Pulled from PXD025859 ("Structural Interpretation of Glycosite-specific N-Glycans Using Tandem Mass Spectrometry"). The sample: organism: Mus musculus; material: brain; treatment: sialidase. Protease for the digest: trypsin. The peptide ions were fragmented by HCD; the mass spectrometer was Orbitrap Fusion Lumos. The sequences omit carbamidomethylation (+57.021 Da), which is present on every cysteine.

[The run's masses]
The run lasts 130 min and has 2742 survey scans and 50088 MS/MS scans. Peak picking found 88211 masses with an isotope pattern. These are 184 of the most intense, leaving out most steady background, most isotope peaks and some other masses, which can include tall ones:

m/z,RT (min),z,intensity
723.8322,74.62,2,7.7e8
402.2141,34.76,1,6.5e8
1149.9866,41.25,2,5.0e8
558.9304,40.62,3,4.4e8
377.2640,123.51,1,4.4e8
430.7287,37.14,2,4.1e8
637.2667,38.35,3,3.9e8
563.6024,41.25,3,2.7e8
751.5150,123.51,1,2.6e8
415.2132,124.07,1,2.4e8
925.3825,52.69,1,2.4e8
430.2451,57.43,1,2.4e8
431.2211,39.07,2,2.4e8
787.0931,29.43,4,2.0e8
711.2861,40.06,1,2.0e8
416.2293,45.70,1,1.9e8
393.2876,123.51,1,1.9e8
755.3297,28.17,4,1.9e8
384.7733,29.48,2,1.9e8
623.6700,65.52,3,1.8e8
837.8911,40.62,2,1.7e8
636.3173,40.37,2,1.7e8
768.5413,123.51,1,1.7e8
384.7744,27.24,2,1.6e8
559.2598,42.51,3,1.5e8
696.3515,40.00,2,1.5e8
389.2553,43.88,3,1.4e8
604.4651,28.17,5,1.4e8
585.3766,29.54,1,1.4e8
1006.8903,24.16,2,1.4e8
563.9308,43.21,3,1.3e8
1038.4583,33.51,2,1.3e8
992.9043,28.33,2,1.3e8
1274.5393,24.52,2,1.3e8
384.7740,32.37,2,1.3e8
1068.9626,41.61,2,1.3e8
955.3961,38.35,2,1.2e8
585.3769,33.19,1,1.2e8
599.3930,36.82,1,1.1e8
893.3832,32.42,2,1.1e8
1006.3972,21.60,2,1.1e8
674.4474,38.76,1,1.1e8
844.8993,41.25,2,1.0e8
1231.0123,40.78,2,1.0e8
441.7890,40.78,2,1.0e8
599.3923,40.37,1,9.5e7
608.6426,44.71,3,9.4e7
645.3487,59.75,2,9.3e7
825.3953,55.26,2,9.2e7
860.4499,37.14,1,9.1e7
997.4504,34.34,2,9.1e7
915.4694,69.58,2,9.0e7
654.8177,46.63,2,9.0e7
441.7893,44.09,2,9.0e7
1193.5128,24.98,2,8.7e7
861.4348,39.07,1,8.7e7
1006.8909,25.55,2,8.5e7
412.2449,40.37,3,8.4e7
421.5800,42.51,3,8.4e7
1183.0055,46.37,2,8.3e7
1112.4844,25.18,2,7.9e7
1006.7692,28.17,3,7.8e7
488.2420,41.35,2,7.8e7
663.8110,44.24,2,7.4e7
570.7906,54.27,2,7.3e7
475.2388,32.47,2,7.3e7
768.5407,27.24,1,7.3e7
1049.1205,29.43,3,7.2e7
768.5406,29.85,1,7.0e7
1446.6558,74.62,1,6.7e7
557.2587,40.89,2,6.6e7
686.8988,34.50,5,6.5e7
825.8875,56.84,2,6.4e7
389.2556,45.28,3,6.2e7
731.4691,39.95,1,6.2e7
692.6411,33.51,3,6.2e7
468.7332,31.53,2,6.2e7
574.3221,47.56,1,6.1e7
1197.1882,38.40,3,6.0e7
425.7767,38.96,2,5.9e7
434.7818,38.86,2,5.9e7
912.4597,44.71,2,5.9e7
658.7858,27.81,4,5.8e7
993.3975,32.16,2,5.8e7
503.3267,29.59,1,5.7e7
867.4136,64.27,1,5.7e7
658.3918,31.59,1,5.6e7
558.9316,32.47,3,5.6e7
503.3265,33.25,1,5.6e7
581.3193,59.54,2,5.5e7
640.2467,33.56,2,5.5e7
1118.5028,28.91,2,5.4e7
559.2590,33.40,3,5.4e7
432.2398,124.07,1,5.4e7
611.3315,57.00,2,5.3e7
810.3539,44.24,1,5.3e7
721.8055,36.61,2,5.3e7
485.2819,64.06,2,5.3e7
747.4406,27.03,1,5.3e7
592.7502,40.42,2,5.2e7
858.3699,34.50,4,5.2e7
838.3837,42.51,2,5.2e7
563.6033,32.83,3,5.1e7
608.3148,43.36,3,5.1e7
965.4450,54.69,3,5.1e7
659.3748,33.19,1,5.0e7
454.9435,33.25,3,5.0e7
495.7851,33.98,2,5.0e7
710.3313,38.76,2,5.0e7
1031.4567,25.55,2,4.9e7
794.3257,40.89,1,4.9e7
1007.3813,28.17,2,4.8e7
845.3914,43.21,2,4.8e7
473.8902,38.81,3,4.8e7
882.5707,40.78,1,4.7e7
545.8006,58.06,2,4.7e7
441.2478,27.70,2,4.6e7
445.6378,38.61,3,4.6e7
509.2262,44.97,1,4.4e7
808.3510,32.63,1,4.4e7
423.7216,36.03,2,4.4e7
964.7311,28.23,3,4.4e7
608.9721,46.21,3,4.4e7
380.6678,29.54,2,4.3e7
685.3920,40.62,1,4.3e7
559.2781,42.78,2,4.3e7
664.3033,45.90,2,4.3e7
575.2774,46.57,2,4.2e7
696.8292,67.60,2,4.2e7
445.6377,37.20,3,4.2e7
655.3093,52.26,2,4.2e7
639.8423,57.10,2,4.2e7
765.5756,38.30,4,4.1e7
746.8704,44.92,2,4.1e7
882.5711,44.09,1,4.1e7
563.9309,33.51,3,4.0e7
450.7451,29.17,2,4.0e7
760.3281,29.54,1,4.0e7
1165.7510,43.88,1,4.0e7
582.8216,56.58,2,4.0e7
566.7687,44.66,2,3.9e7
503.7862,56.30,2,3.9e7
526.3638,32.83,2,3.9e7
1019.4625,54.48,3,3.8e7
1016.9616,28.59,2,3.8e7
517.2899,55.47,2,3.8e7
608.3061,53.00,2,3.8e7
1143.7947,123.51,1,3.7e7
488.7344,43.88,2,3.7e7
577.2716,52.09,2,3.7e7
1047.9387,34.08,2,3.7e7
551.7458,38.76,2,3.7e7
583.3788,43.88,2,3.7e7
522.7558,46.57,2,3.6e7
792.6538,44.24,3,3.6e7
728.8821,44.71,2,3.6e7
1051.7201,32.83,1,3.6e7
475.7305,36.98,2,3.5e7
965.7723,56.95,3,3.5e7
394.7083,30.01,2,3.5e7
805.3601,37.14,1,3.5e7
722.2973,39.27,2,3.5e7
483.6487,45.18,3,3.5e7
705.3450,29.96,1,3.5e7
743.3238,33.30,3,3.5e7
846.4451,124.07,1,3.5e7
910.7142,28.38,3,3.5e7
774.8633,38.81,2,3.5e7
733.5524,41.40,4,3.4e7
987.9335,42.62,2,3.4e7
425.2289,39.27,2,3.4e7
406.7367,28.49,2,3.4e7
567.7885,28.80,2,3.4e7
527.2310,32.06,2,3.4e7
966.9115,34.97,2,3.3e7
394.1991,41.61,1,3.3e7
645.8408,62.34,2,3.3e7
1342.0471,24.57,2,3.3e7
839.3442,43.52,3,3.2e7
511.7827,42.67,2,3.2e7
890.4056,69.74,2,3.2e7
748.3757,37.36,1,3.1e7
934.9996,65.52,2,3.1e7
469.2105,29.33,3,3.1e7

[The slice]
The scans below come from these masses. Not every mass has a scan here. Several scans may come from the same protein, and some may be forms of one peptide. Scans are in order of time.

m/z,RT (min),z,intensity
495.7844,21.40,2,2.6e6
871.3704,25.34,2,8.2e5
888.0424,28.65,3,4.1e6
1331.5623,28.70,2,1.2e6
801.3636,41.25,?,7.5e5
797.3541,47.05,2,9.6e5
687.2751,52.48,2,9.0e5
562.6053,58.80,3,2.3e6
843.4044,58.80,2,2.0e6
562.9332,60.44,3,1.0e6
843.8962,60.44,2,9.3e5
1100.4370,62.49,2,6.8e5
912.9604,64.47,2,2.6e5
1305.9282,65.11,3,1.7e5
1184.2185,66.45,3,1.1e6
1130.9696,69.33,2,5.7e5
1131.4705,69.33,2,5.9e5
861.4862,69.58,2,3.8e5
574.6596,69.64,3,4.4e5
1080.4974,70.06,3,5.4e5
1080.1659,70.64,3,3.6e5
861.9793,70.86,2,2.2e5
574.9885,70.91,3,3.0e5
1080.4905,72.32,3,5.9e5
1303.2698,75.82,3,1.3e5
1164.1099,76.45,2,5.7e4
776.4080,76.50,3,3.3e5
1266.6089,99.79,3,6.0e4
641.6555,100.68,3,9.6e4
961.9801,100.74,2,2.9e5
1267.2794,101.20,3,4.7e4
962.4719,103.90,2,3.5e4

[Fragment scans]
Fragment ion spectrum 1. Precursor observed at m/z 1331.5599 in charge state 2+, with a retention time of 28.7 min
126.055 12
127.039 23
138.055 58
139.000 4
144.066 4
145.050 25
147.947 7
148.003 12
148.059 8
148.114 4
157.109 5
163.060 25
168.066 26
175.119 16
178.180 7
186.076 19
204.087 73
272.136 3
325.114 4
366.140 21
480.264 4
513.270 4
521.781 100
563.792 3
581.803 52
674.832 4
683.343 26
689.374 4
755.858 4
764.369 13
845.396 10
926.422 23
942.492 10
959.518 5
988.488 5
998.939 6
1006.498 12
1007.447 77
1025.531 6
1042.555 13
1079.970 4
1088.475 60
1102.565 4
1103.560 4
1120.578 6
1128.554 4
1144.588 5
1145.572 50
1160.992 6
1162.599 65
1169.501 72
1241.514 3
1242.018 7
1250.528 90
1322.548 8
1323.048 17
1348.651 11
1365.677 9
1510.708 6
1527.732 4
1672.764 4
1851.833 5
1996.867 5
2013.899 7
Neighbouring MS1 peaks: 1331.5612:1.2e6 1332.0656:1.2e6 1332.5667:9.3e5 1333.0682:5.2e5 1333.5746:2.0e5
Best hit: RN(+1702.58)WTINR
Chance of being right: 0.90
From: Cadherin-2 (Cdh2, P15116)
Fragment assignments: 138.055 (ox HexNAc fragment), 144.066 (ox HexNAc fragment), 157.109 (y1-H2O), 168.066 (ox HexNAc-2H2O), 175.119 (y1), 186.076 (ox HexNAc-H2O), 204.087 (ox HexNAc), 272.136 (y2-NH3), 366.140 (ox HexHexNAc), 480.264 (Y0(2+)), 581.803 (Y1(2+)), 683.343 (Y2(2+)), 689.374 (y5), 764.369 (Y3(2+)), 845.396 (Y4(2+)), 926.422 (Y5(2+)), 959.518 (Y0), 1162.599 (Y1), 1365.677 (Y2), 1527.732 (Y3), 1851.833 (Y5)

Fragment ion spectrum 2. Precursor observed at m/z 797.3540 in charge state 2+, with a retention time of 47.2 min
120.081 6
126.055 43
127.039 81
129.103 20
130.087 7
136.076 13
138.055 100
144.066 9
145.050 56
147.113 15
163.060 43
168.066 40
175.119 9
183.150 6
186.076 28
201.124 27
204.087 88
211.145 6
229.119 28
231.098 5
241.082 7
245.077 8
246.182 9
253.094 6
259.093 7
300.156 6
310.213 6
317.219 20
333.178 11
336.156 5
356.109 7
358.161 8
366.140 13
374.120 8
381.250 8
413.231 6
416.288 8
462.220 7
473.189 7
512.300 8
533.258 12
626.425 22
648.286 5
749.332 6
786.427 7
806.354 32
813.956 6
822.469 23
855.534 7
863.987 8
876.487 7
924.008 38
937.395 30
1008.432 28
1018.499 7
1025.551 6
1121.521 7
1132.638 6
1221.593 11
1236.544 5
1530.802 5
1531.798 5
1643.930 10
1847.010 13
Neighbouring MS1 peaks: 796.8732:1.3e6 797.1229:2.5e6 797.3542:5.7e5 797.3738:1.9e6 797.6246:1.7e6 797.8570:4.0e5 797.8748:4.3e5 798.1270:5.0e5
Best hit: VEQ(+0.98)DLAMGTDAEGEK
Chance of being right: 0.99
From: Syntaxin-binding protein 1 (Stxbp1, O08599)
Fragment assignments: 129.103 (y1-H2O), 130.087 (y1-NH3), 147.113 (y1), 201.124 (a2), 229.119 (b2), 300.156 (int DLA), 333.178 (y3), 356.109 (int EQ(+0.98)D-H2O), 358.161 (b3), 374.120 (int EQ(+0.98)D), 462.220 (y4), 473.189 (b4), 533.258 (y5), 648.286 (y6), 749.332 (y7), 806.354 (y8), 937.395 (y9), 1008.432 (y10), 1121.521 (y11), 1236.544 (y12)

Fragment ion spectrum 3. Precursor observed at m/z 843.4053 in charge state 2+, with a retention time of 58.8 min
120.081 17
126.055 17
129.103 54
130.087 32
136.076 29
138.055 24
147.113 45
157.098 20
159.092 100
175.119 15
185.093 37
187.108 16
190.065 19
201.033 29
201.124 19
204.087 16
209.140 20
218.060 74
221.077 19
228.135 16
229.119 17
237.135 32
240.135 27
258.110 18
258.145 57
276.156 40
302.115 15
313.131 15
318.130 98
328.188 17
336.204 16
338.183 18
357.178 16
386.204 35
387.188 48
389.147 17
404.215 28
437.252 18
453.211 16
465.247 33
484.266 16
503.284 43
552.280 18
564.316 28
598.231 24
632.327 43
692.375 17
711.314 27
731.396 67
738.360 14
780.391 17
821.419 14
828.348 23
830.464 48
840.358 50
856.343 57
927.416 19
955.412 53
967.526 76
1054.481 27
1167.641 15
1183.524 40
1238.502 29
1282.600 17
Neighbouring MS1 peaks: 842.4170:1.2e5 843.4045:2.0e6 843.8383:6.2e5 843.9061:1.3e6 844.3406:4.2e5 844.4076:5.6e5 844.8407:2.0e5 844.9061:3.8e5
Best hit: GCWDSIHVVEVQEK
Chance of being right: 0.99
From: F-actin-capping protein subunit beta (Capzb, P47757)
Fragment assignments: 129.103 (y1-H2O), 130.087 (y1-NH3), 147.113 (y1), 159.092 (imm. W), 190.065 (a2), 201.124 (int SI), 209.140 (int HV-CO), 218.060 (b2), 228.135 (int VQ), 229.119 (int VE), 237.135 (int HV), 258.110 (int QE), 258.145 (y2-H2O), 276.156 (y2), 302.115 (int WD), 328.188 (int VVE), 336.204 (int HVV), 338.183 (int SIH), 357.178 (int EVQ), 386.204 (y3-H2O), 387.188 (y3-NH3), 389.147 (int WDS), 404.215 (y3), 437.252 (int SIHV), 453.211 (int DSIH), 465.247 (int HVVE), 484.266 (y8(2+)), 503.284 (y4), 632.327 (y5), 731.396 (y6), 828.348 (a7), 830.464 (y7), 856.343 (b7), 927.416 (a8), 955.412 (b8), 967.526 (y8), 1054.481 (b9), 1167.641 (y10), 1183.524 (b10), 1282.600 (b11)

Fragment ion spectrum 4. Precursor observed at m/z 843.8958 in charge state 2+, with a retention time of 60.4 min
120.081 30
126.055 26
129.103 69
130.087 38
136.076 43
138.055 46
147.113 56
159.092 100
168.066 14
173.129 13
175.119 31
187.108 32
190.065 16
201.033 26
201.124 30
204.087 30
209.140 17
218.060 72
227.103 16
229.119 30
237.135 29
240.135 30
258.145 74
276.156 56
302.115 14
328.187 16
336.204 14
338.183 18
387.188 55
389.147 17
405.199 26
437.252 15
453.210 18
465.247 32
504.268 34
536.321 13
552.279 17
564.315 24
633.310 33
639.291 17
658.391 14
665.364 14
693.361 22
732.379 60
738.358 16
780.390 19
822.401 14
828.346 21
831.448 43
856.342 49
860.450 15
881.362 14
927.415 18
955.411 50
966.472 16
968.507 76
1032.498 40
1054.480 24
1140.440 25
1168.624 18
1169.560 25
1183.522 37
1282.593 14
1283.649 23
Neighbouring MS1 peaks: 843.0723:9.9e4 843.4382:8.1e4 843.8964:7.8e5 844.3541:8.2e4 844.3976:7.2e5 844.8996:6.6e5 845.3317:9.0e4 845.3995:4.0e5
Against scan 3, the neutral mass is about 0.98 Da heavier. Shared peaks include scan 3's b2, b7, b8, b9, b10, b11, y1 and y2. Shifted by that mass: scan 3's y3 to 405.199, y4 to 504.268, y5 to 633.310, y6 to 732.379, y7 to 831.448.
Best hit: GCWDSIHVVEVQ(+0.98)EK
Chance of being right: 0.99
From: F-actin-capping protein subunit beta (Capzb, P47757)
Fragment assignments: 129.103 (y1-H2O), 130.087 (y1-NH3), 147.113 (y1), 159.092 (imm. W), 173.129 (int SI-CO), 190.065 (a2), 201.124 (int SI), 209.140 (int HV-CO), 218.060 (b2), 229.119 (int VE), 237.135 (int HV), 258.145 (y2-H2O), 276.156 (y2), 302.115 (int WD), 328.187 (int VVE), 336.204 (int HVV), 338.183 (int SIH), 387.188 (y3-H2O), 389.147 (int WDS), 405.199 (y3), 437.252 (int SIHV), 453.210 (int DSIH), 465.247 (int HVVE), 504.268 (y4), 633.310 (y5), 732.379 (y6), 828.346 (a7), 831.448 (y7), 856.342 (b7), 927.415 (a8), 955.411 (b8), 968.507 (y8), 1054.480 (b9), 1168.624 (y10), 1183.522 (b10), 1282.593 (b11), 1283.649 (y11)

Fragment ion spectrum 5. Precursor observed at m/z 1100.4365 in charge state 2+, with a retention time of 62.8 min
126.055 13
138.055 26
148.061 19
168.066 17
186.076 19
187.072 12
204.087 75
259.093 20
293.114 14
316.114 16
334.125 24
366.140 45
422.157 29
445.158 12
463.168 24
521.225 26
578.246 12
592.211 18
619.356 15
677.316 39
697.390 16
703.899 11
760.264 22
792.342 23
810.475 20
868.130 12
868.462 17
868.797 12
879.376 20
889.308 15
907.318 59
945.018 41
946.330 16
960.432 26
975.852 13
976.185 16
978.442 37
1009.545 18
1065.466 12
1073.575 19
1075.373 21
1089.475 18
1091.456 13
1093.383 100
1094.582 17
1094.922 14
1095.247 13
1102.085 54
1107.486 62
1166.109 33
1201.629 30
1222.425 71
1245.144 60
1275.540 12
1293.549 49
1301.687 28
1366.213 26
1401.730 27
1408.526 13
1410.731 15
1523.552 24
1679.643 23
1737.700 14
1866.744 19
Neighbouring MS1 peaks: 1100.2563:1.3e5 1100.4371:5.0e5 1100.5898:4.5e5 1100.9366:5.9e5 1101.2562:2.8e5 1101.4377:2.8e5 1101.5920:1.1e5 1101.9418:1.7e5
Best hit: DYEEVAVDSVEGEGEEEGEE
Chance of being right: 0.90
From: Tubulin alpha chain (LOC782966, A0A3Q1LUJ2, Bos taurus)
Fragment assignments: 148.061 (y1), 259.093 (y2-H2O), 316.114 (y3-H2O), 334.125 (y3), 422.157 (int YEE), 445.158 (y4-H2O), 463.168 (y4), 521.225 (int YEEV), 592.211 (y5), 760.264 (y7-H2O), 889.308 (y8-H2O), 907.318 (y8), 946.330 (y9-H2O), 1075.373 (y10-H2O), 1089.475 (b10-H2O), 1093.383 (y10), 1107.486 (b10), 1275.540 (b12-H2O), 1293.549 (b12), 1737.700 (b16), 1866.744 (b17)

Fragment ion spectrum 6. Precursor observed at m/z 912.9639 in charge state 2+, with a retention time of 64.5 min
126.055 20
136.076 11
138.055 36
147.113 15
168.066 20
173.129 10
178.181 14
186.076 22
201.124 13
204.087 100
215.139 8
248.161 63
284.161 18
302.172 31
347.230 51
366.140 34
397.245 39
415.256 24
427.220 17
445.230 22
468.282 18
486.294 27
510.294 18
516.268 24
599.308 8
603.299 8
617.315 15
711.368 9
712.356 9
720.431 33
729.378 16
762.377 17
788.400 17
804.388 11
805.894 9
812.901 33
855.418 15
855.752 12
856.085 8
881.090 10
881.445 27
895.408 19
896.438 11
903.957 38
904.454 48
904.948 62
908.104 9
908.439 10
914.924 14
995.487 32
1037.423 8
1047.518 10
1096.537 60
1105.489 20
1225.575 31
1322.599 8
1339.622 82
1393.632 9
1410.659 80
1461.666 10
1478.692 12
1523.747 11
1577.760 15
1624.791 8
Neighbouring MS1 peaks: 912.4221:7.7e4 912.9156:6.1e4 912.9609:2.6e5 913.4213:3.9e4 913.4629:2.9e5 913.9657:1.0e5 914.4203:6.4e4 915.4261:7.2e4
Best hit: SITIANQ(+0.98)TN(+0.98)CPLYVTK
Chance of being right: 0.99
From: Dihydropyrimidinase-related protein 2 (Dpysl2, O08553)
Fragment assignments: 136.076 (imm. Y), 147.113 (y1), 173.129 (a2), 201.124 (b2), 215.139 (int IT), 248.161 (y2), 284.161 (b3-H2O), 302.172 (b3), 347.230 (y3), 397.245 (b4-H2O), 415.256 (b4), 468.282 (b5-H2O), 486.294 (b5), 510.294 (y4), 711.368 (b7-H2O), 712.356 (b7-NH3), 720.431 (y6), 729.378 (b7), 762.377 (y13(2+)), 804.388 (y14-NH3(2+)), 812.901 (y14(2+)), 903.957 (prec-H2O(2+)), 904.454 (prec-H2O(2+) iso1), 995.487 (y8), 1096.537 (y9), 1105.489 (b10), 1225.575 (y10), 1322.599 (y11-NH3), 1339.622 (y11), 1393.632 (y12-NH3), 1410.659 (y12), 1461.666 (b13-NH3), 1478.692 (b13), 1523.747 (y13), 1577.760 (b14), 1624.791 (y14)

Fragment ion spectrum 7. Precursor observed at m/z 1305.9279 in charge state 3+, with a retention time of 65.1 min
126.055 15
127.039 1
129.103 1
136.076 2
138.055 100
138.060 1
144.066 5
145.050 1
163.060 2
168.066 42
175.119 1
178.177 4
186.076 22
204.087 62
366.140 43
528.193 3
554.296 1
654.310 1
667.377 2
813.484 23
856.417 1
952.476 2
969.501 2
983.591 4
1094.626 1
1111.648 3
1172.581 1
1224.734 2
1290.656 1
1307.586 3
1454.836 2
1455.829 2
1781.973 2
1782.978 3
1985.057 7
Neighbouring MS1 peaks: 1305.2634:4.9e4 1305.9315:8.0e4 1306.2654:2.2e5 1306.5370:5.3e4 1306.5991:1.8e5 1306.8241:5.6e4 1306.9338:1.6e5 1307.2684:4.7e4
Best hit: NNVTEIQGIPGAASGLIK carrying about 2134 Da of N-glycan of unsettled composition
Chance of being right: 0.90
From: Solute carrier family 12 member 5 (Slc12a5, Q91V14)
Fragment assignments: 129.103 (y1-H2O), 138.055 (ox HexNAc fragment), 144.066 (ox HexNAc fragment), 168.066 (ox HexNAc-2H2O), 186.076 (ox HexNAc-H2O), 204.087 (ox HexNAc), 366.140 (ox HexHexNAc), 528.193 (ox Hex2HexNAc), 654.310 (b6-NH3), 813.484 (y9), 856.417 (b8), 952.476 (b9-NH3), 969.501 (b9), 983.591 (y11), 1094.626 (y12-NH3), 1111.648 (y12), 1224.734 (y13), 1454.836 (y15), 1455.829 (y15 iso1), 1781.973 (Y0), 1782.978 (Y0 iso1), 1985.057 (Y1)

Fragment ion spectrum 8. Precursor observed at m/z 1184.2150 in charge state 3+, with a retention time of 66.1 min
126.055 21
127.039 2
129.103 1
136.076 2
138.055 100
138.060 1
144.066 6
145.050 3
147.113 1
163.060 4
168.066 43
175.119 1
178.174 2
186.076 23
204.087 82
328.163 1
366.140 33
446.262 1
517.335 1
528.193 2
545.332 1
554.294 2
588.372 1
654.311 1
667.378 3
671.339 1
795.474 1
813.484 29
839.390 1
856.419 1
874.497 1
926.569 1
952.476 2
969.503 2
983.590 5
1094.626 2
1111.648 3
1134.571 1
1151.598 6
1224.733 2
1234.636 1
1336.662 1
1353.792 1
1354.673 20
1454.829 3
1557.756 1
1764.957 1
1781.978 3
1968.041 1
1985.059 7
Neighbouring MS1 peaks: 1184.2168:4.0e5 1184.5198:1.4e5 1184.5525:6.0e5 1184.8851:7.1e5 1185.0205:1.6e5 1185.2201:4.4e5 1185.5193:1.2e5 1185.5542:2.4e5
Best hit: NNVTEIQGIPGAASGLIK with an N-glycan of about 1769 Da, composition not settled
Chance of being right: 0.90
From: Solute carrier family 12 member 5 (Slc12a5, Q91V14)
Fragment assignments: 129.103 (y1-H2O), 138.055 (ox HexNAc fragment), 144.066 (ox HexNAc fragment), 147.113 (y1), 168.066 (ox HexNAc-2H2O), 186.076 (ox HexNAc-H2O), 204.087 (ox HexNAc), 328.163 (b3), 366.140 (ox HexHexNAc), 517.335 (y5), 528.193 (ox Hex2HexNAc), 588.372 (y6), 654.311 (b6-NH3), 671.339 (b6), 795.474 (y9-H2O), 813.484 (y9), 839.390 (b8-NH3), 856.419 (b8), 926.569 (y10), 952.476 (b9-NH3), 969.503 (b9), 983.590 (y11), 1094.626 (y12-NH3), 1111.648 (y12), 1224.733 (y13), 1454.829 (y15), 1781.978 (Y0), 1985.059 (Y1)

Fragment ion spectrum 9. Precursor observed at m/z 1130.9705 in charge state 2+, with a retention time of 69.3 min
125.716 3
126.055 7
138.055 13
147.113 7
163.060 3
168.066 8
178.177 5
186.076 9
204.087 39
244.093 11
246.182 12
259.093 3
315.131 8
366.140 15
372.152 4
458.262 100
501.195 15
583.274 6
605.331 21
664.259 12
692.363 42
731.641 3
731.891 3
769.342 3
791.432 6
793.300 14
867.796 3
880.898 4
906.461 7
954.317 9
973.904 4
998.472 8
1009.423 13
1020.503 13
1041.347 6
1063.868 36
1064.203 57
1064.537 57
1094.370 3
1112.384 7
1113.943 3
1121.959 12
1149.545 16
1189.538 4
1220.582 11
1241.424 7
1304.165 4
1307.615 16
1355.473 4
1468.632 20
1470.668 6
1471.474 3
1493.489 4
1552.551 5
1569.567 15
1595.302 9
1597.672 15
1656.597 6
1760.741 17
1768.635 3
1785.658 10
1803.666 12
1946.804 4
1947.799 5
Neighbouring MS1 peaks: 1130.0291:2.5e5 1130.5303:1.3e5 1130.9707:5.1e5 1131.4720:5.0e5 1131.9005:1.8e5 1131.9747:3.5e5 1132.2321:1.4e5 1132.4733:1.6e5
Best hit: unassigned

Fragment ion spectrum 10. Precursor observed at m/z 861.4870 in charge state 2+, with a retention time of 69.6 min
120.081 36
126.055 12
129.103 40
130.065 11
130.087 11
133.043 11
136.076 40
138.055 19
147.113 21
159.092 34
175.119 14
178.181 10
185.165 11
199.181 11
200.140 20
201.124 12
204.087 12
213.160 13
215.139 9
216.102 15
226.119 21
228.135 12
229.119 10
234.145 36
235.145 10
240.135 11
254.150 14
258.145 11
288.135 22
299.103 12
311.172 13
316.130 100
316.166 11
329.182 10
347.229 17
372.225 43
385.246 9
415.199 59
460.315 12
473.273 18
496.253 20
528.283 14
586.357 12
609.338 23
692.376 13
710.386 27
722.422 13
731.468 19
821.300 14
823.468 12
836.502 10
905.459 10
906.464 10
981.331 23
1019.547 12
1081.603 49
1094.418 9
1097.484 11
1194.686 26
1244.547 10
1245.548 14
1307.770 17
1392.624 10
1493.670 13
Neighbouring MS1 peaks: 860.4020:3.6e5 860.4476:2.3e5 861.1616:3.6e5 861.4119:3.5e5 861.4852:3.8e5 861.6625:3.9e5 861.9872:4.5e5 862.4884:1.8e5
Best hit: WEVLIGSTHILTPQK
Chance of being right: 0.99
From: Syntaxin-binding protein 1 (Stxbp1, O08599)
Fragment assignments: 129.103 (y1-H2O), 130.087 (y1-NH3), 147.113 (y1), 159.092 (imm. W), 258.145 (y2-NH3), 288.135 (a2), 316.130 (b2), 372.225 (y3), 415.199 (b3), 473.273 (y4), 528.283 (b4), 586.357 (y5), 836.502 (y7), 1081.603 (y10), 1194.686 (y11), 1307.770 (y12)

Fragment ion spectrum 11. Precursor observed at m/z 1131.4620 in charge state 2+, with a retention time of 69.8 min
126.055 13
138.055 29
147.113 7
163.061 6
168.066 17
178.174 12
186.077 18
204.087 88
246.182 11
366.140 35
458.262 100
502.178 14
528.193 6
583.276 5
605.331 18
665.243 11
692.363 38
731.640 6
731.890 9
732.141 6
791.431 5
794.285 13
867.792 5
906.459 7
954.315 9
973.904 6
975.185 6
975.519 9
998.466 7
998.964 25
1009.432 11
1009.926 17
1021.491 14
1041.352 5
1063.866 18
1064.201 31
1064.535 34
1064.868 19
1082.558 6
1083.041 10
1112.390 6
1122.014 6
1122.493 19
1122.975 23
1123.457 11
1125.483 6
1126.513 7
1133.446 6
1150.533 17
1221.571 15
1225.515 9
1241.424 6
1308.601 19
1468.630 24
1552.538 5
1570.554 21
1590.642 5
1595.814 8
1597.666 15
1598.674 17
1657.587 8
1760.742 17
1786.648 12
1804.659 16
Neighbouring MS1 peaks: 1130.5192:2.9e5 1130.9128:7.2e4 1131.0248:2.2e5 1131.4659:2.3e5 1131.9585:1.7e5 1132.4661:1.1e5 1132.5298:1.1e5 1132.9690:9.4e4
Best hit: DQ(+0.98)AGEYECSAEN(+0.98)DVSFPDVK
Chance of being right: 0.98
From: Neuronal growth regulator 1 (Negr1, Q80Z24)
Fragment assignments: 147.113 (y1), 246.182 (y2), 458.262 (y4), 502.178 (b5), 605.331 (y5), 665.243 (b6), 692.363 (y6), 791.431 (y7), 794.285 (b7), 906.459 (y8), 954.315 (b8), 973.904 (y17(2+)), 1009.432 (y18(2+)), 1009.926 (y18(2+) iso1), 1021.491 (y9), 1041.352 (b9), 1112.390 (b10), 1150.533 (y10), 1221.571 (y11), 1241.424 (b11), 1308.601 (y12), 1468.630 (y13), 1552.538 (b14-H2O), 1570.554 (b14), 1597.666 (y14), 1598.674 (y14 iso1), 1657.587 (b15), 1760.742 (y15), 1786.648 (b16-H2O), 1804.659 (b16)

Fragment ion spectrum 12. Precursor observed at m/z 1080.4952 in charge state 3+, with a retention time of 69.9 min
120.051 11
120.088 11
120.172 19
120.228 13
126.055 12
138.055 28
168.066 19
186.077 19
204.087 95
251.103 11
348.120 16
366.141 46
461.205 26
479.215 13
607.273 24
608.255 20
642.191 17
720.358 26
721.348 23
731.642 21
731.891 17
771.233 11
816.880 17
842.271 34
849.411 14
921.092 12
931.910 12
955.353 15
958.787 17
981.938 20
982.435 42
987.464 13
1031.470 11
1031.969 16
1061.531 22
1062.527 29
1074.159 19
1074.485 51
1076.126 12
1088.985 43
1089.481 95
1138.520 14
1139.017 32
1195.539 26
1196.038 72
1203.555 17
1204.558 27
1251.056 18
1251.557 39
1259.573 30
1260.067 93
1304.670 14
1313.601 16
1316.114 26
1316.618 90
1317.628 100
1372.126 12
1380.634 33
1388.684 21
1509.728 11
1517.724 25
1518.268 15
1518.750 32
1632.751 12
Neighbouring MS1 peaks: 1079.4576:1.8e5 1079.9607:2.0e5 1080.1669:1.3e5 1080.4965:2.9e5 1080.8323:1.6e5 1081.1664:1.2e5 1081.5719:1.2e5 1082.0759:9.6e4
Best hit: DYSLQIQNVDVTDDGPYTCSVQ(+0.98)TQHTPR as its M+1 isotope
Chance of being right: 0.90
From: Neuronal growth regulator 1 (Negr1, Q80Z24)
Fragment assignments: 251.103 (a2), 348.120 (b3-H2O), 461.205 (b4-H2O), 479.215 (b4), 607.273 (b5), 720.358 (b6), 816.880 (y14(2+)), 931.910 (y16(2+)), 982.435 (y17(2+)), 987.464 (y26(3+)), 1031.969 (y18(2+)), 1061.531 (b9), 1062.527 (b9 iso1), 1074.159 (prec-H2O(3+)), 1074.485 (prec-NH3(3+)), 1089.481 (y19(2+)), 1139.017 (y20(2+)), 1196.038 (y21(2+)), 1251.056 (y22-H2O(2+)), 1251.557 (y22-NH3(2+)), 1260.067 (y22(2+)), 1316.618 (y23(2+)), 1372.126 (y24-NH3(2+)), 1380.634 (y24(2+)), 1632.751 (y14)

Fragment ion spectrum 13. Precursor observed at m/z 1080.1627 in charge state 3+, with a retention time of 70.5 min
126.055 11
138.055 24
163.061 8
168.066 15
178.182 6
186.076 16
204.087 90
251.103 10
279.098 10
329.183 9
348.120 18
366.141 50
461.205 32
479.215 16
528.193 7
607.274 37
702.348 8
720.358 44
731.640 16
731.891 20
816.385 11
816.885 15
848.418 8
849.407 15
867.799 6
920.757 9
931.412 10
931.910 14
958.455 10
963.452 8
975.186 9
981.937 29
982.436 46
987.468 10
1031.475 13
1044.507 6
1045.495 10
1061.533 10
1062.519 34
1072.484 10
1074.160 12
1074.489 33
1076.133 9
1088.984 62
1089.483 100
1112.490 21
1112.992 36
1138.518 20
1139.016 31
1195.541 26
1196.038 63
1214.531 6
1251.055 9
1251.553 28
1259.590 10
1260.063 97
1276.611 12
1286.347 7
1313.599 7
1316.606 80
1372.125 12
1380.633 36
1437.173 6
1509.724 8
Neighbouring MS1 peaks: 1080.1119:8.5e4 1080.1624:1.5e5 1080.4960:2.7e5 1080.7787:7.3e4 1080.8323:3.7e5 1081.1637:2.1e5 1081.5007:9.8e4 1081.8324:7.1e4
Best hit: DYSLQIQ(+0.98)NVDVTDDGPYTCSVQTQHTPR
Chance of being right: 0.45
Competing matches: DYSLQIQN(+0.98)VDVTDDGPYTCSVQTQHTPR (confidence 0.45)
From: Neuronal growth regulator 1 (Negr1, Q80Z24)
Fragment assignments for the first candidate: 251.103 (a2), 279.098 (b2), 329.183 (int SLQ), 348.120 (b3-H2O), 461.205 (b4-H2O), 479.215 (b4), 607.274 (b5), 702.348 (b6-H2O), 720.358 (b6), 816.385 (y14(2+)), 816.885 (y14(2+) iso1), 849.407 (b7), 931.412 (y16(2+)), 931.910 (y16(2+) iso1), 958.455 (y25(3+)), 963.452 (b8), 981.937 (y17(2+)), 982.436 (y17(2+) iso1), 987.468 (y26(3+)), 1031.475 (y18(2+)), 1044.507 (b9-H2O), 1045.495 (b9-NH3), 1062.519 (b9), 1074.160 (prec-H2O(3+)), 1074.489 (prec-NH3(3+)), 1088.984 (y19(2+)), 1089.483 (y19(2+) iso1), 1138.518 (y20(2+)), 1139.016 (y20(2+) iso1), 1195.541 (y21(2+)), 1196.038 (y21(2+) iso1), 1251.055 (y22-H2O(2+)), 1251.553 (y22-NH3(2+)), 1259.590 (b11-NH3), 1260.063 (y22(2+)), 1276.611 (b11), 1316.606 (y23(2+)), 1372.125 (y24-NH3(2+)), 1380.633 (y24(2+)), 1437.173 (y25(2+))

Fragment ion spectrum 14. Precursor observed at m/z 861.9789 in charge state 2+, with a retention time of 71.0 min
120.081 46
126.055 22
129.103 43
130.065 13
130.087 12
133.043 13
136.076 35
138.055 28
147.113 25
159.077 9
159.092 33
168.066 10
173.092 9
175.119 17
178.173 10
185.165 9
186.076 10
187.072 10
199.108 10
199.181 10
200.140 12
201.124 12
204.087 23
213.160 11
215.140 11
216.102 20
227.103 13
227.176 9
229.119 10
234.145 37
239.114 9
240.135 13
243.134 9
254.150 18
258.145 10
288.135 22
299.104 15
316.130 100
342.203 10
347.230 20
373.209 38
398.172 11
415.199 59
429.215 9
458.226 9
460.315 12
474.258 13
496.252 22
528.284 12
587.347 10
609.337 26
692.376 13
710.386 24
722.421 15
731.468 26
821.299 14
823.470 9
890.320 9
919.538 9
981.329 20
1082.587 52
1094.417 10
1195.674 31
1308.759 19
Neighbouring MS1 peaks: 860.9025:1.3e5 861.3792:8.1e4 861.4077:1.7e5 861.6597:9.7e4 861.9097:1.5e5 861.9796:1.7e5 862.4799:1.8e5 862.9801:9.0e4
Relative to scan 10, this peptide measures about 0.98 Da heavier. The peaks in common include scan 10's b2, b3, b4 and y1. Shifted by that mass: scan 10's y3 to 373.209, y4 to 474.258, y5 to 587.347, y10 to 1082.587, y11 to 1195.674.
Best hit: WEVLIGSTHILTPQ(+0.98)K
Chance of being right: 0.98
From: Syntaxin-binding protein 1 (Stxbp1, O08599)
Fragment assignments: 129.103 (y1-H2O), 130.087 (y1-NH3), 147.113 (y1), 159.092 (imm. W), 258.145 (y2-H2O), 288.135 (a2), 316.130 (b2), 342.203 (int EVL), 373.209 (y3), 415.199 (b3), 474.258 (y4), 528.284 (b4), 587.347 (y5), 1082.587 (y10), 1195.674 (y11), 1308.759 (y12)

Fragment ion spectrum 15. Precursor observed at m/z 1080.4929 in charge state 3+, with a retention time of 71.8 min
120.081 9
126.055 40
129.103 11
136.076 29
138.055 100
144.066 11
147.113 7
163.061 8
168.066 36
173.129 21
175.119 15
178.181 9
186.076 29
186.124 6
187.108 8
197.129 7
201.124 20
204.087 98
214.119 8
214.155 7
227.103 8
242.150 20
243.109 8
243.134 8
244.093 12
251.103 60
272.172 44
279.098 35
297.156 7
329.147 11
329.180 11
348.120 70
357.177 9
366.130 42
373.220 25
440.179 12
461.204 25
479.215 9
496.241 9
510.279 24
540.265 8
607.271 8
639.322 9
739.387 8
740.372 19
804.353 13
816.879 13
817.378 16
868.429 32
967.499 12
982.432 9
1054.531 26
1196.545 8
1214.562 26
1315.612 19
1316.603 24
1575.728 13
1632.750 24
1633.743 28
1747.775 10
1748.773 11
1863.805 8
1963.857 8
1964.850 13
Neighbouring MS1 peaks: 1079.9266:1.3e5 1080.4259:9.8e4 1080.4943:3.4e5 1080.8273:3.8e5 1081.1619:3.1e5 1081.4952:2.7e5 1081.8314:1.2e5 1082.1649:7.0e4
Best hit: DYSLQIQNVDVTDDGPYTCSVQTQ(+0.98)HTPR as its M+1 isotope
Chance of being right: 0.65
Competing matches: DYSLQIQN(+0.98)VDVTDDGPYTCSVQTQ(+0.98)HTPR (confidence 0.10); DYSLQIQ(+0.98)NVDVTDDGPYTCSVQTQ(+0.98)HTPR (confidence 0.10); DYSLQ(+0.98)IQNVDVTDDGPYTCSVQTQ(+0.98)HTPR (confidence 0.05)
From: Neuronal growth regulator 1 (Negr1, Q80Z24)
Fragment assignments for the first candidate: 136.076 (imm. Y), 173.129 (int SL-CO), 175.119 (y1), 186.124 (int NV-CO), 187.108 (int SV), 201.124 (int SL), 214.119 (int NV), 214.155 (int LQ-CO), 242.150 (int LQ), 243.109 (int QN), 251.103 (a2), 272.172 (y2), 279.098 (b2), 329.147 (int NVD), 329.180 (int SLQ), 348.120 (b3-H2O), 366.130 (b3), 373.220 (y3), 461.204 (b4-H2O), 479.215 (b4), 510.279 (y4), 607.271 (b5), 639.322 (y5), 740.372 (y6), 816.879 (y14(2+)), 817.378 (y14(2+) iso1), 868.429 (y7), 967.499 (y8), 982.432 (y17(2+)), 1054.531 (y9), 1196.545 (y10-H2O), 1214.562 (y10), 1315.612 (y11), 1316.603 (y23(2+)), 1575.728 (y13), 1632.750 (y14), 1633.743 (y14 iso1), 1747.775 (y15), 1748.773 (y15 iso1), 1963.857 (y17), 1964.850 (y17 iso1)

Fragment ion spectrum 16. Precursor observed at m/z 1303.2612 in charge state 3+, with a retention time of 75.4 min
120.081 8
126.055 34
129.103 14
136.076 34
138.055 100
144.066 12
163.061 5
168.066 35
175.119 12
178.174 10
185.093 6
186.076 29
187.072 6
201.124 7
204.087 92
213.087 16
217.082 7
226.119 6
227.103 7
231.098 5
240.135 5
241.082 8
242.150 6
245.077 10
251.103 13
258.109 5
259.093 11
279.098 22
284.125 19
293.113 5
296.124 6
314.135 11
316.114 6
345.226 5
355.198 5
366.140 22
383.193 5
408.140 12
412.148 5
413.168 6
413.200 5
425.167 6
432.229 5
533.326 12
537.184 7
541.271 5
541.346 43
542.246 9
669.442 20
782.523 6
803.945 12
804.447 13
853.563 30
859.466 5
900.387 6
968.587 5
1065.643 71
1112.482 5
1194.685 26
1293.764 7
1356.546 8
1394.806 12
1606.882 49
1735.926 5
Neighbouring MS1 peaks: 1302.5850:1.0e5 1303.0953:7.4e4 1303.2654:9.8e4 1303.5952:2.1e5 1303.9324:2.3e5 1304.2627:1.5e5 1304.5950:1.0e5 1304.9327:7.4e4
Best hit: YDEEGGGEEDQDYDLSQ(+0.98)LQQ(+0.98)PDTVEPDAIKPVGIR
Chance of being right: 0.20
Competing matches: YDEEGGGEEDQ(+0.98)DYDLSQLQQ(+0.98)PDTVEPDAIKPVGIR (confidence 0.20); YDEEGGGEEDQDYDLSQLQ(+0.98)Q(+0.98)PDTVEPDAIKPVGIR (confidence 0.20); YDEEGGGEEDQDYDLSQLQQ(+0.98)PDTVEPDAIKPVGIR as its M+1 isotope (confidence 0.15); something else (confidence 0.25)
From: Cadherin-2 (Cdh2, P15116), if the peptide is right
Fragment assignments for the first candidate: 136.076 (imm. Y), 175.119 (y1), 185.093 (int PD-CO), 187.072 (int EG), 201.124 (int LS), 213.087 (int PD), 217.082 (int SQ(+0.98)), 227.103 (int Q(+0.98)P), 231.098 (int EE-CO), 241.082 (int EE-H2O), 242.150 (int LQ), 245.077 (int DE), 251.103 (a2), 258.109 (int QQ(+0.98)), 259.093 (int EE), 279.098 (b2), 284.125 (int PDA), 296.124 (int PDT-H2O), 314.135 (int PDT), 316.114 (int EEG), 345.226 (y3), 408.140 (b3), 413.168 (int EPDA), 413.200 (int PDTV), 533.326 (y10(2+)), 537.184 (b4), 541.346 (y5), 542.246 (int PDTVE), 669.442 (y6), 782.523 (y7), 803.945 (y15(2+)), 804.447 (y15(2+) iso1), 853.563 (y8), 859.466 (y16-H2O(2+)), 968.587 (y9), 1065.643 (y10), 1194.685 (y11), 1293.764 (y12), 1394.806 (y13), 1606.882 (y15), 1735.926 (y16)

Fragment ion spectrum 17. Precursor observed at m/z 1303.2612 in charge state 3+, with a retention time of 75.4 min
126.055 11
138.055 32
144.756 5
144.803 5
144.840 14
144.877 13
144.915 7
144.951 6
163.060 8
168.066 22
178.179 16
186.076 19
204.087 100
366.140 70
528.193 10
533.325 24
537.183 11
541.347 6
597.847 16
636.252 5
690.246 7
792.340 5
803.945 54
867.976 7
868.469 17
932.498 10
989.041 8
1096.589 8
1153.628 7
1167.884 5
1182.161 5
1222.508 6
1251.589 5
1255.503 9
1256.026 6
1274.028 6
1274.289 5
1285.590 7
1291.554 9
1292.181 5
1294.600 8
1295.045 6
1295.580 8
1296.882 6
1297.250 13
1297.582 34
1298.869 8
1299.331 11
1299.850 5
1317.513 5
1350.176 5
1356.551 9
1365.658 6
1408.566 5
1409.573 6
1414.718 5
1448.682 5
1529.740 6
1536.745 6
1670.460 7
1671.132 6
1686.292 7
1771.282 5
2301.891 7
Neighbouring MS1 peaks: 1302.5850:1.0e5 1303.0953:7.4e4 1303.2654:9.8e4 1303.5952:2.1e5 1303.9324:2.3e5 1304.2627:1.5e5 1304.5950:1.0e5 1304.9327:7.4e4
Best hit: YDEEGGGEEDQ(+0.98)DYDLSQLQQ(+0.98)PDTVEPDAIKPVGIR
Chance of being right: 0.25
Competing matches: YDEEGGGEEDQ(+0.98)DYDLSQLQ(+0.98)QPDTVEPDAIKPVGIR (confidence 0.20); YDEEGGGEEDQDYDLSQ(+0.98)LQQ(+0.98)PDTVEPDAIKPVGIR (confidence 0.20); YDEEGGGEEDQDYDLSQ(+0.98)LQ(+0.98)QPDTVEPDAIKPVGIR (confidence 0.15); something else (confidence 0.20)
From: Cadherin-2 (Cdh2, P15116), if the peptide is right
Fragment assignments for the first candidate: 533.325 (y10(2+)), 537.183 (b4), 541.347 (y5), 597.847 (y11(2+)), 690.246 (b7-H2O), 803.945 (y15(2+)), 868.469 (y16(2+)), 932.498 (y17(2+)), 989.041 (y18(2+)), 1096.589 (y20(2+)), 1292.181 (y23(2+)), 1297.250 (prec-H2O(3+)), 1297.582 (prec-NH3(3+)), 1686.292 (y31(2+)), 2301.891 (b20)

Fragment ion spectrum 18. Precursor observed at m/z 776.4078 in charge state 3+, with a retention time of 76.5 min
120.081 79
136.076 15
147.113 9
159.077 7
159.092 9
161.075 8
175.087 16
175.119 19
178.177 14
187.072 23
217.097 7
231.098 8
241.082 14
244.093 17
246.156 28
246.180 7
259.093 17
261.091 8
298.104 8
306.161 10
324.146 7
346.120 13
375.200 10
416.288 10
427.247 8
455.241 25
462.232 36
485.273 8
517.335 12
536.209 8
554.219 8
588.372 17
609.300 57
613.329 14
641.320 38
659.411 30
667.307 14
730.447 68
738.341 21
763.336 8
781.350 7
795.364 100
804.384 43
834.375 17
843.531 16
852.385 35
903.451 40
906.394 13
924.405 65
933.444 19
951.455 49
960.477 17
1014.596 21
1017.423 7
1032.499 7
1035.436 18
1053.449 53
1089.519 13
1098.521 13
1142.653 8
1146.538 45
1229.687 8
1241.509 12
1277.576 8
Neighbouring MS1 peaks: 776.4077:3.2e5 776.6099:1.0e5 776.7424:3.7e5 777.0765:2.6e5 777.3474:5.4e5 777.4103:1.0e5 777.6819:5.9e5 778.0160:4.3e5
Best hit: EQ(+0.98)ASHLGGAVFSGAGNIAAATGLVK
Chance of being right: 0.98
From: Beta-synuclein (Sncb, Q91ZZ3)
Fragment assignments: 120.081 (imm. F), 147.113 (y1), 231.098 (a2), 241.082 (b2-H2O), 246.180 (y2), 259.093 (b2), 416.288 (y4), 517.335 (y5), 536.209 (b5-H2O), 554.219 (b5), 588.372 (y6), 659.411 (y7), 667.307 (b6), 730.447 (y8), 763.336 (b8-H2O), 781.350 (b8), 834.375 (b9-H2O), 843.531 (y9), 852.385 (b9), 933.444 (b10-H2O), 951.455 (b10), 1014.596 (y11), 1098.521 (b11), 1142.653 (y13), 1229.687 (y14)

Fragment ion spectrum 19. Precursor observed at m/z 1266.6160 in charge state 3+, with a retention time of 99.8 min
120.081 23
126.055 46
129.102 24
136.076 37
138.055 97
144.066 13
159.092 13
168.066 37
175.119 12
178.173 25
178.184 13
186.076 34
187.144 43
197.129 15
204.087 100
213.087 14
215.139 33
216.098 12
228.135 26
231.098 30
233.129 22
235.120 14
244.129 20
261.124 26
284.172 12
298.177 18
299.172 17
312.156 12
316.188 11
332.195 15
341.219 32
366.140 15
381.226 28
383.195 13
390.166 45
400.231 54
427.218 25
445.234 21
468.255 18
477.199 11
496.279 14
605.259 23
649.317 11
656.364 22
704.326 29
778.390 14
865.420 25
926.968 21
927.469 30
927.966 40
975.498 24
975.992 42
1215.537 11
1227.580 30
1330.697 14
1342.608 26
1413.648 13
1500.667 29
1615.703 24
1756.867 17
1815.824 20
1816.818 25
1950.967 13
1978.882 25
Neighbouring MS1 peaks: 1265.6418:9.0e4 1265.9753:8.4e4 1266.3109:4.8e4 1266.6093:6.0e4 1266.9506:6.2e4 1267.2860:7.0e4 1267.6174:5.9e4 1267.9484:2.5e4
Best hit: TLTEINIAFLPYESQVYSLDSADSFQSFYSPHK
Chance of being right: 0.90
From: Syntaxin-binding protein 1 (Stxbp1, O08599)
Fragment assignments: 120.081 (imm. F), 129.102 (y1-H2O), 136.076 (imm. Y), 187.144 (a2), 197.129 (b2-H2O), 215.139 (b2), 284.172 (y2), 298.177 (b3-H2O), 299.172 (int NIA), 316.188 (b3), 332.195 (int IAF), 341.219 (int INI), 381.226 (y3), 390.166 (int PYE), 427.218 (b4-H2O), 445.234 (b4), 468.255 (y4), 477.199 (int PYES), 605.259 (int PYESQ), 704.326 (int PYESQV), 778.390 (y6), 865.420 (y7), 1227.580 (y10), 1342.608 (y11), 1413.648 (y12), 1500.667 (y13), 1615.703 (y14), 1815.824 (y16), 1816.818 (y16 iso1), 1978.882 (y17)

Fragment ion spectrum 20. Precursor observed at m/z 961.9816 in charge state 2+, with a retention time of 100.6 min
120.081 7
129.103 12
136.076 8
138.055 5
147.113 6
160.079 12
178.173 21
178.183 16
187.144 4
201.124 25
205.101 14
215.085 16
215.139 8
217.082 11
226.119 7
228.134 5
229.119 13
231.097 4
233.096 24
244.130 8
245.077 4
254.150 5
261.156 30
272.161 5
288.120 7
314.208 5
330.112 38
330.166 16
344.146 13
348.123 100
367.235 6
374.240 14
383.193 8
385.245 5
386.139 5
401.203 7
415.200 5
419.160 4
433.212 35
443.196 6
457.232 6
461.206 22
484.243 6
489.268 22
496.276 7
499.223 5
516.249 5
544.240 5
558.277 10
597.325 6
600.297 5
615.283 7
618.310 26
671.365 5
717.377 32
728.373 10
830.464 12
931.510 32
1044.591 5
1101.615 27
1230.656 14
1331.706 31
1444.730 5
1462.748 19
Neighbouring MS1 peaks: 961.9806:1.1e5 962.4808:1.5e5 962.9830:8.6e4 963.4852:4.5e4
Best hit: MTDIMTEGITIVEDINK
Chance of being right: 0.99
From: Syntaxin-binding protein 1 (Stxbp1, O08599)
Fragment assignments: 129.103 (y1-H2O), 147.113 (y1), 187.144 (int IT-CO), 201.124 (int DI-CO), 205.101 (a2), 215.085 (b2-H2O), 215.139 (int IT), 217.082 (int TD), 228.134 (int IN), 229.119 (int DI), 231.097 (int TE), 233.096 (b2), 244.130 (y2-NH3), 245.077 (int ED), 254.150 (int GIT-H2O), 261.156 (y2), 272.161 (int GIT), 288.120 (int TEG), 314.208 (int TIV), 330.112 (b3-H2O), 330.166 (int TDI), 344.146 (int VED), 348.123 (b3), 374.240 (y3), 385.245 (int GITI), 401.203 (int TEGI), 419.160 (int MTEG), 433.212 (a4), 443.196 (b4-H2O), 457.232 (int IVED), 461.206 (b4), 489.268 (y4), 600.297 (y5-H2O), 618.310 (y5), 717.377 (y6), 830.464 (y7), 931.510 (y8), 1044.591 (y9), 1101.615 (y10), 1230.656 (y11), 1331.706 (y12), 1444.730 (y13-H2O), 1462.748 (y13)

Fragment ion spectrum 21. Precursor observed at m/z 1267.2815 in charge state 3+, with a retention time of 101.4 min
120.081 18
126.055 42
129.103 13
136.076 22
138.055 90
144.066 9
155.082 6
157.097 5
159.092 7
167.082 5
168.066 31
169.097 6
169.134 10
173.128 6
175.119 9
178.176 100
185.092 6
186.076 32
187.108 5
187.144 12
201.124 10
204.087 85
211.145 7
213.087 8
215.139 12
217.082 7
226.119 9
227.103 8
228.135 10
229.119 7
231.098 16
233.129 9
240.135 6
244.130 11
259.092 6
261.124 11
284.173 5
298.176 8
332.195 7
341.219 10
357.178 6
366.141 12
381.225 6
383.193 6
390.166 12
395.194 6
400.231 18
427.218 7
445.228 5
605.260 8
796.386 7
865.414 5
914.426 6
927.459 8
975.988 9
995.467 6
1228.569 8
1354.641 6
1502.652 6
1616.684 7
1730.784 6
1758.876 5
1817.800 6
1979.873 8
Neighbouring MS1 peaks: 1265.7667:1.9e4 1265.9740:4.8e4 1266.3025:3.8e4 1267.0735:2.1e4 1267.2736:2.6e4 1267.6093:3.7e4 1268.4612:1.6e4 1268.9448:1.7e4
Best hit: TLTEINIAFLPYESQVYSLDSADSFQ(+0.98)SFYSPHK as its M+1 isotope
Chance of being right: 0.85
Competing matches: something else (confidence 0.15)
From: Syntaxin-binding protein 1 (Stxbp1, O08599)
Fragment assignments: 120.081 (imm. F), 129.103 (y1-H2O), 136.076 (imm. Y), 187.144 (a2), 215.139 (b2), 226.119 (y4-NH3(2+)), 284.173 (y2), 298.176 (b3-H2O), 381.225 (y3), 427.218 (b4-H2O), 445.228 (b4), 865.414 (y7), 1228.569 (y10), 1616.684 (y14), 1979.873 (y17)

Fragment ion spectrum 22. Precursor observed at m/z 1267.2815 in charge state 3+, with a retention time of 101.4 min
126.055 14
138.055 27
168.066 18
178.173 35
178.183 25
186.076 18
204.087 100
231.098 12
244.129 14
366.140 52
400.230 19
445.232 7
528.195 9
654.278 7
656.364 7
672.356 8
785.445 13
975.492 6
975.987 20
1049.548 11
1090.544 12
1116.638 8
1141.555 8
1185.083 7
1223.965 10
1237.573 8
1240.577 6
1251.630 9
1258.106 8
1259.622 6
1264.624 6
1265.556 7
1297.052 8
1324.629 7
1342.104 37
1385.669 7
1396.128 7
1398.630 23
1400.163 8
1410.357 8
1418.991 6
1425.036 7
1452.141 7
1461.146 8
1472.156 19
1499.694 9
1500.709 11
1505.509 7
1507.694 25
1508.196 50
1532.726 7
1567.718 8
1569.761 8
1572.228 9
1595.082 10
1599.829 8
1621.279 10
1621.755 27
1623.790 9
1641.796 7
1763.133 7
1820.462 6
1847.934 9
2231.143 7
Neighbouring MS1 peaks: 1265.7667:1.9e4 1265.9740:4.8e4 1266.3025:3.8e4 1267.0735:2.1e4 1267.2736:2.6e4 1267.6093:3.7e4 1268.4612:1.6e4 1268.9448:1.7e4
Best hit: TLTEINIAFLPYESQVYSLDSADSFQ(+0.98)SFYSPHK as its M+1 isotope
Chance of being right: 0.35
Competing matches: TLTEINIAFLPYESQ(+0.98)VYSLDSADSFQSFYSPHK as its M+1 isotope (confidence 0.10); something else (confidence 0.55)
From: Syntaxin-binding protein 1 (Stxbp1, O08599), if the peptide is right
Fragment assignments for the first candidate: 445.232 (b4), 672.356 (b6), 785.445 (b7), 1116.638 (b10), 1141.555 (y9), 1342.104 (y23(2+)), 1398.630 (y24(2+)), 1472.156 (y25(2+)), 1507.694 (y26(2+)), 1508.196 (y26(2+) iso1), 1621.279 (y28(2+))

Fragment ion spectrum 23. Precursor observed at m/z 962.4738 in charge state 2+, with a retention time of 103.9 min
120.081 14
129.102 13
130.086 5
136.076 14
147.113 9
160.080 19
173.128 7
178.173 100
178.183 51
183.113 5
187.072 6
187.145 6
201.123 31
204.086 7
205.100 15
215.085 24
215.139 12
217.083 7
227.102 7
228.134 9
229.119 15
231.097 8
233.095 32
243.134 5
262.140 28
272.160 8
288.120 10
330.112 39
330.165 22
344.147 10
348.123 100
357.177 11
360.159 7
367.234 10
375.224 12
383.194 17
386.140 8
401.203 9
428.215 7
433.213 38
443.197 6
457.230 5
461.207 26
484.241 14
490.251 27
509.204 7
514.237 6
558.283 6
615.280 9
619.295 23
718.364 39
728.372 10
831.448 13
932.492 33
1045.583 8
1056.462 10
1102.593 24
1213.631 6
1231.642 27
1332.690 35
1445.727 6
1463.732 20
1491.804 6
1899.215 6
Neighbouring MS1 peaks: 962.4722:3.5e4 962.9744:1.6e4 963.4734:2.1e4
Compared with scan 20, this peptide measures about 0.98 Da heavier. Recurring here: that scan's b2, b3, b4 and y1. Shifted by that mass: scan 20's y2 to 262.140, y3 to 375.224, y4 to 490.251, y5 to 619.295, y6 to 718.364.
Best hit: MTDIMTEGITIVEDIN(+0.98)K
Chance of being right: 0.99
From: Syntaxin-binding protein 1 (Stxbp1, O08599)
Fragment assignments: 129.102 (y1-H2O), 130.086 (y1-NH3), 147.113 (y1), 187.072 (int EG), 187.145 (int IT-CO), 201.123 (int DI-CO), 205.100 (a2), 215.085 (b2-H2O), 215.139 (int IT), 217.083 (int TD), 229.119 (int DI), 231.097 (int TE), 233.095 (b2), 262.140 (y2), 272.160 (int GIT), 288.120 (int TEG), 330.112 (b3-H2O), 330.165 (int TDI), 344.147 (int VED), 348.123 (b3), 360.159 (int DIM), 375.224 (y3), 401.203 (int TEGI), 433.213 (a4), 443.197 (b4-H2O), 457.230 (int IVED), 461.207 (b4), 490.251 (y4), 619.295 (y5), 718.364 (y6), 831.448 (y7), 932.492 (y8), 1045.583 (y9), 1102.593 (y10), 1213.631 (y11-H2O), 1231.642 (y11), 1332.690 (y12), 1445.727 (y13-H2O), 1463.732 (y13)

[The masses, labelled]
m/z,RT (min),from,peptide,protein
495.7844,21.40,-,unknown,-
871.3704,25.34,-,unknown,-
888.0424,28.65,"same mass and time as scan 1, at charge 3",RN(+1702.58)WTINR,Cdh2
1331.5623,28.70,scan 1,RN(+1702.58)WTINR,Cdh2
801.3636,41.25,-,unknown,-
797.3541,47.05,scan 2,VEQ(+0.98)DLAMGTDAEGEK,Stxbp1
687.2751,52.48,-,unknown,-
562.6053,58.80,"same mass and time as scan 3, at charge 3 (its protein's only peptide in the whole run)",GCWDSIHVVEVQEK,Capzb (rests on one peptide)
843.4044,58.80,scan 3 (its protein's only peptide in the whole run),GCWDSIHVVEVQEK,Capzb (rests on one peptide)
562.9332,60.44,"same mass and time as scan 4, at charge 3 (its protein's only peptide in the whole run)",GCWDSIHVVEVQ(+0.98)EK,Capzb (rests on one peptide)
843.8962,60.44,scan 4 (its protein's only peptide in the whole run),GCWDSIHVVEVQ(+0.98)EK,Capzb (rests on one peptide)
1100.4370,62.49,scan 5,DYEEVAVDSVEGEGEEEGEE,Tubulin alpha chain (A0A3Q1LUJ2)
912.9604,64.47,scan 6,SITIANQ(+0.98)TN(+0.98)CPLYVTK,Dpysl2
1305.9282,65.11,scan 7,NNVTEIQGIPGAASGLIK carrying about 2134 Da of N-glycan of unsettled composition,Slc12a5
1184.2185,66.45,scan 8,"NNVTEIQGIPGAASGLIK, glycosylated (about 1769 Da of glycan, composition uncertain)",Slc12a5
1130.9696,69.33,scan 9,unknown,-
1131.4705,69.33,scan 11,DQ(+0.98)AGEYECSAEN(+0.98)DVSFPDVK,Negr1
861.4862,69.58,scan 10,WEVLIGSTHILTPQK,Stxbp1
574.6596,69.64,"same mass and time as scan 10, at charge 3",WEVLIGSTHILTPQK,Stxbp1
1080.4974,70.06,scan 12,DYSLQIQNVDVTDDGPYTCSVQ(+0.98)TQHTPR as its M+1 isotope,Negr1
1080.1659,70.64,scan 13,DYSLQIQ(+0.98)NVDVTDDGPYTCSVQTQHTPR (site uncertain),Negr1
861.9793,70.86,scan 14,WEVLIGSTHILTPQ(+0.98)K,Stxbp1
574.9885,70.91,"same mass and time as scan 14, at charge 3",WEVLIGSTHILTPQ(+0.98)K,Stxbp1
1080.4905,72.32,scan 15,DYSLQIQNVDVTDDGPYTCSVQTQ(+0.98)HTPR as its M+1 isotope (modification uncertain),Negr1
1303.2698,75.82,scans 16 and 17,YDEEGGGEEDQ(+0.98)DYDLSQLQQ(+0.98)PDTVEPDAIKPVGIR (only a guess),"Cdh2, if the peptide is right"
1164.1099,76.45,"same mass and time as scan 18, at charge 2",EQ(+0.98)ASHLGGAVFSGAGNIAAATGLVK,Sncb
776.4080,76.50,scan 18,EQ(+0.98)ASHLGGAVFSGAGNIAAATGLVK,Sncb
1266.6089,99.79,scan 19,TLTEINIAFLPYESQVYSLDSADSFQSFYSPHK,Stxbp1
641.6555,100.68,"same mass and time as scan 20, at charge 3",MTDIMTEGITIVEDINK,Stxbp1
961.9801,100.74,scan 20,MTDIMTEGITIVEDINK,Stxbp1
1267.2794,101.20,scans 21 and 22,TLTEINIAFLPYESQVYSLDSADSFQ(+0.98)SFYSPHK as its M+1 isotope,Stxbp1
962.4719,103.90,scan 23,MTDIMTEGITIVEDIN(+0.98)K,Stxbp1

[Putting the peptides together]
- Scans 2, 10, 14, 19, 20, 21 and 23: 4 peptides of Syntaxin-binding protein 1 (Stxbp1, O08599). These scans cover residues 47-63, 129-161, 368-382 and 563-577 of its 594 residues. Scan 22 may belong here too.
- Scans 11, 12, 13 and 15: 2 peptides of Neuronal growth regulator 1 (Negr1, Q80Z24). These scans cover residues 94-121 and 190-209 of its 348 residues.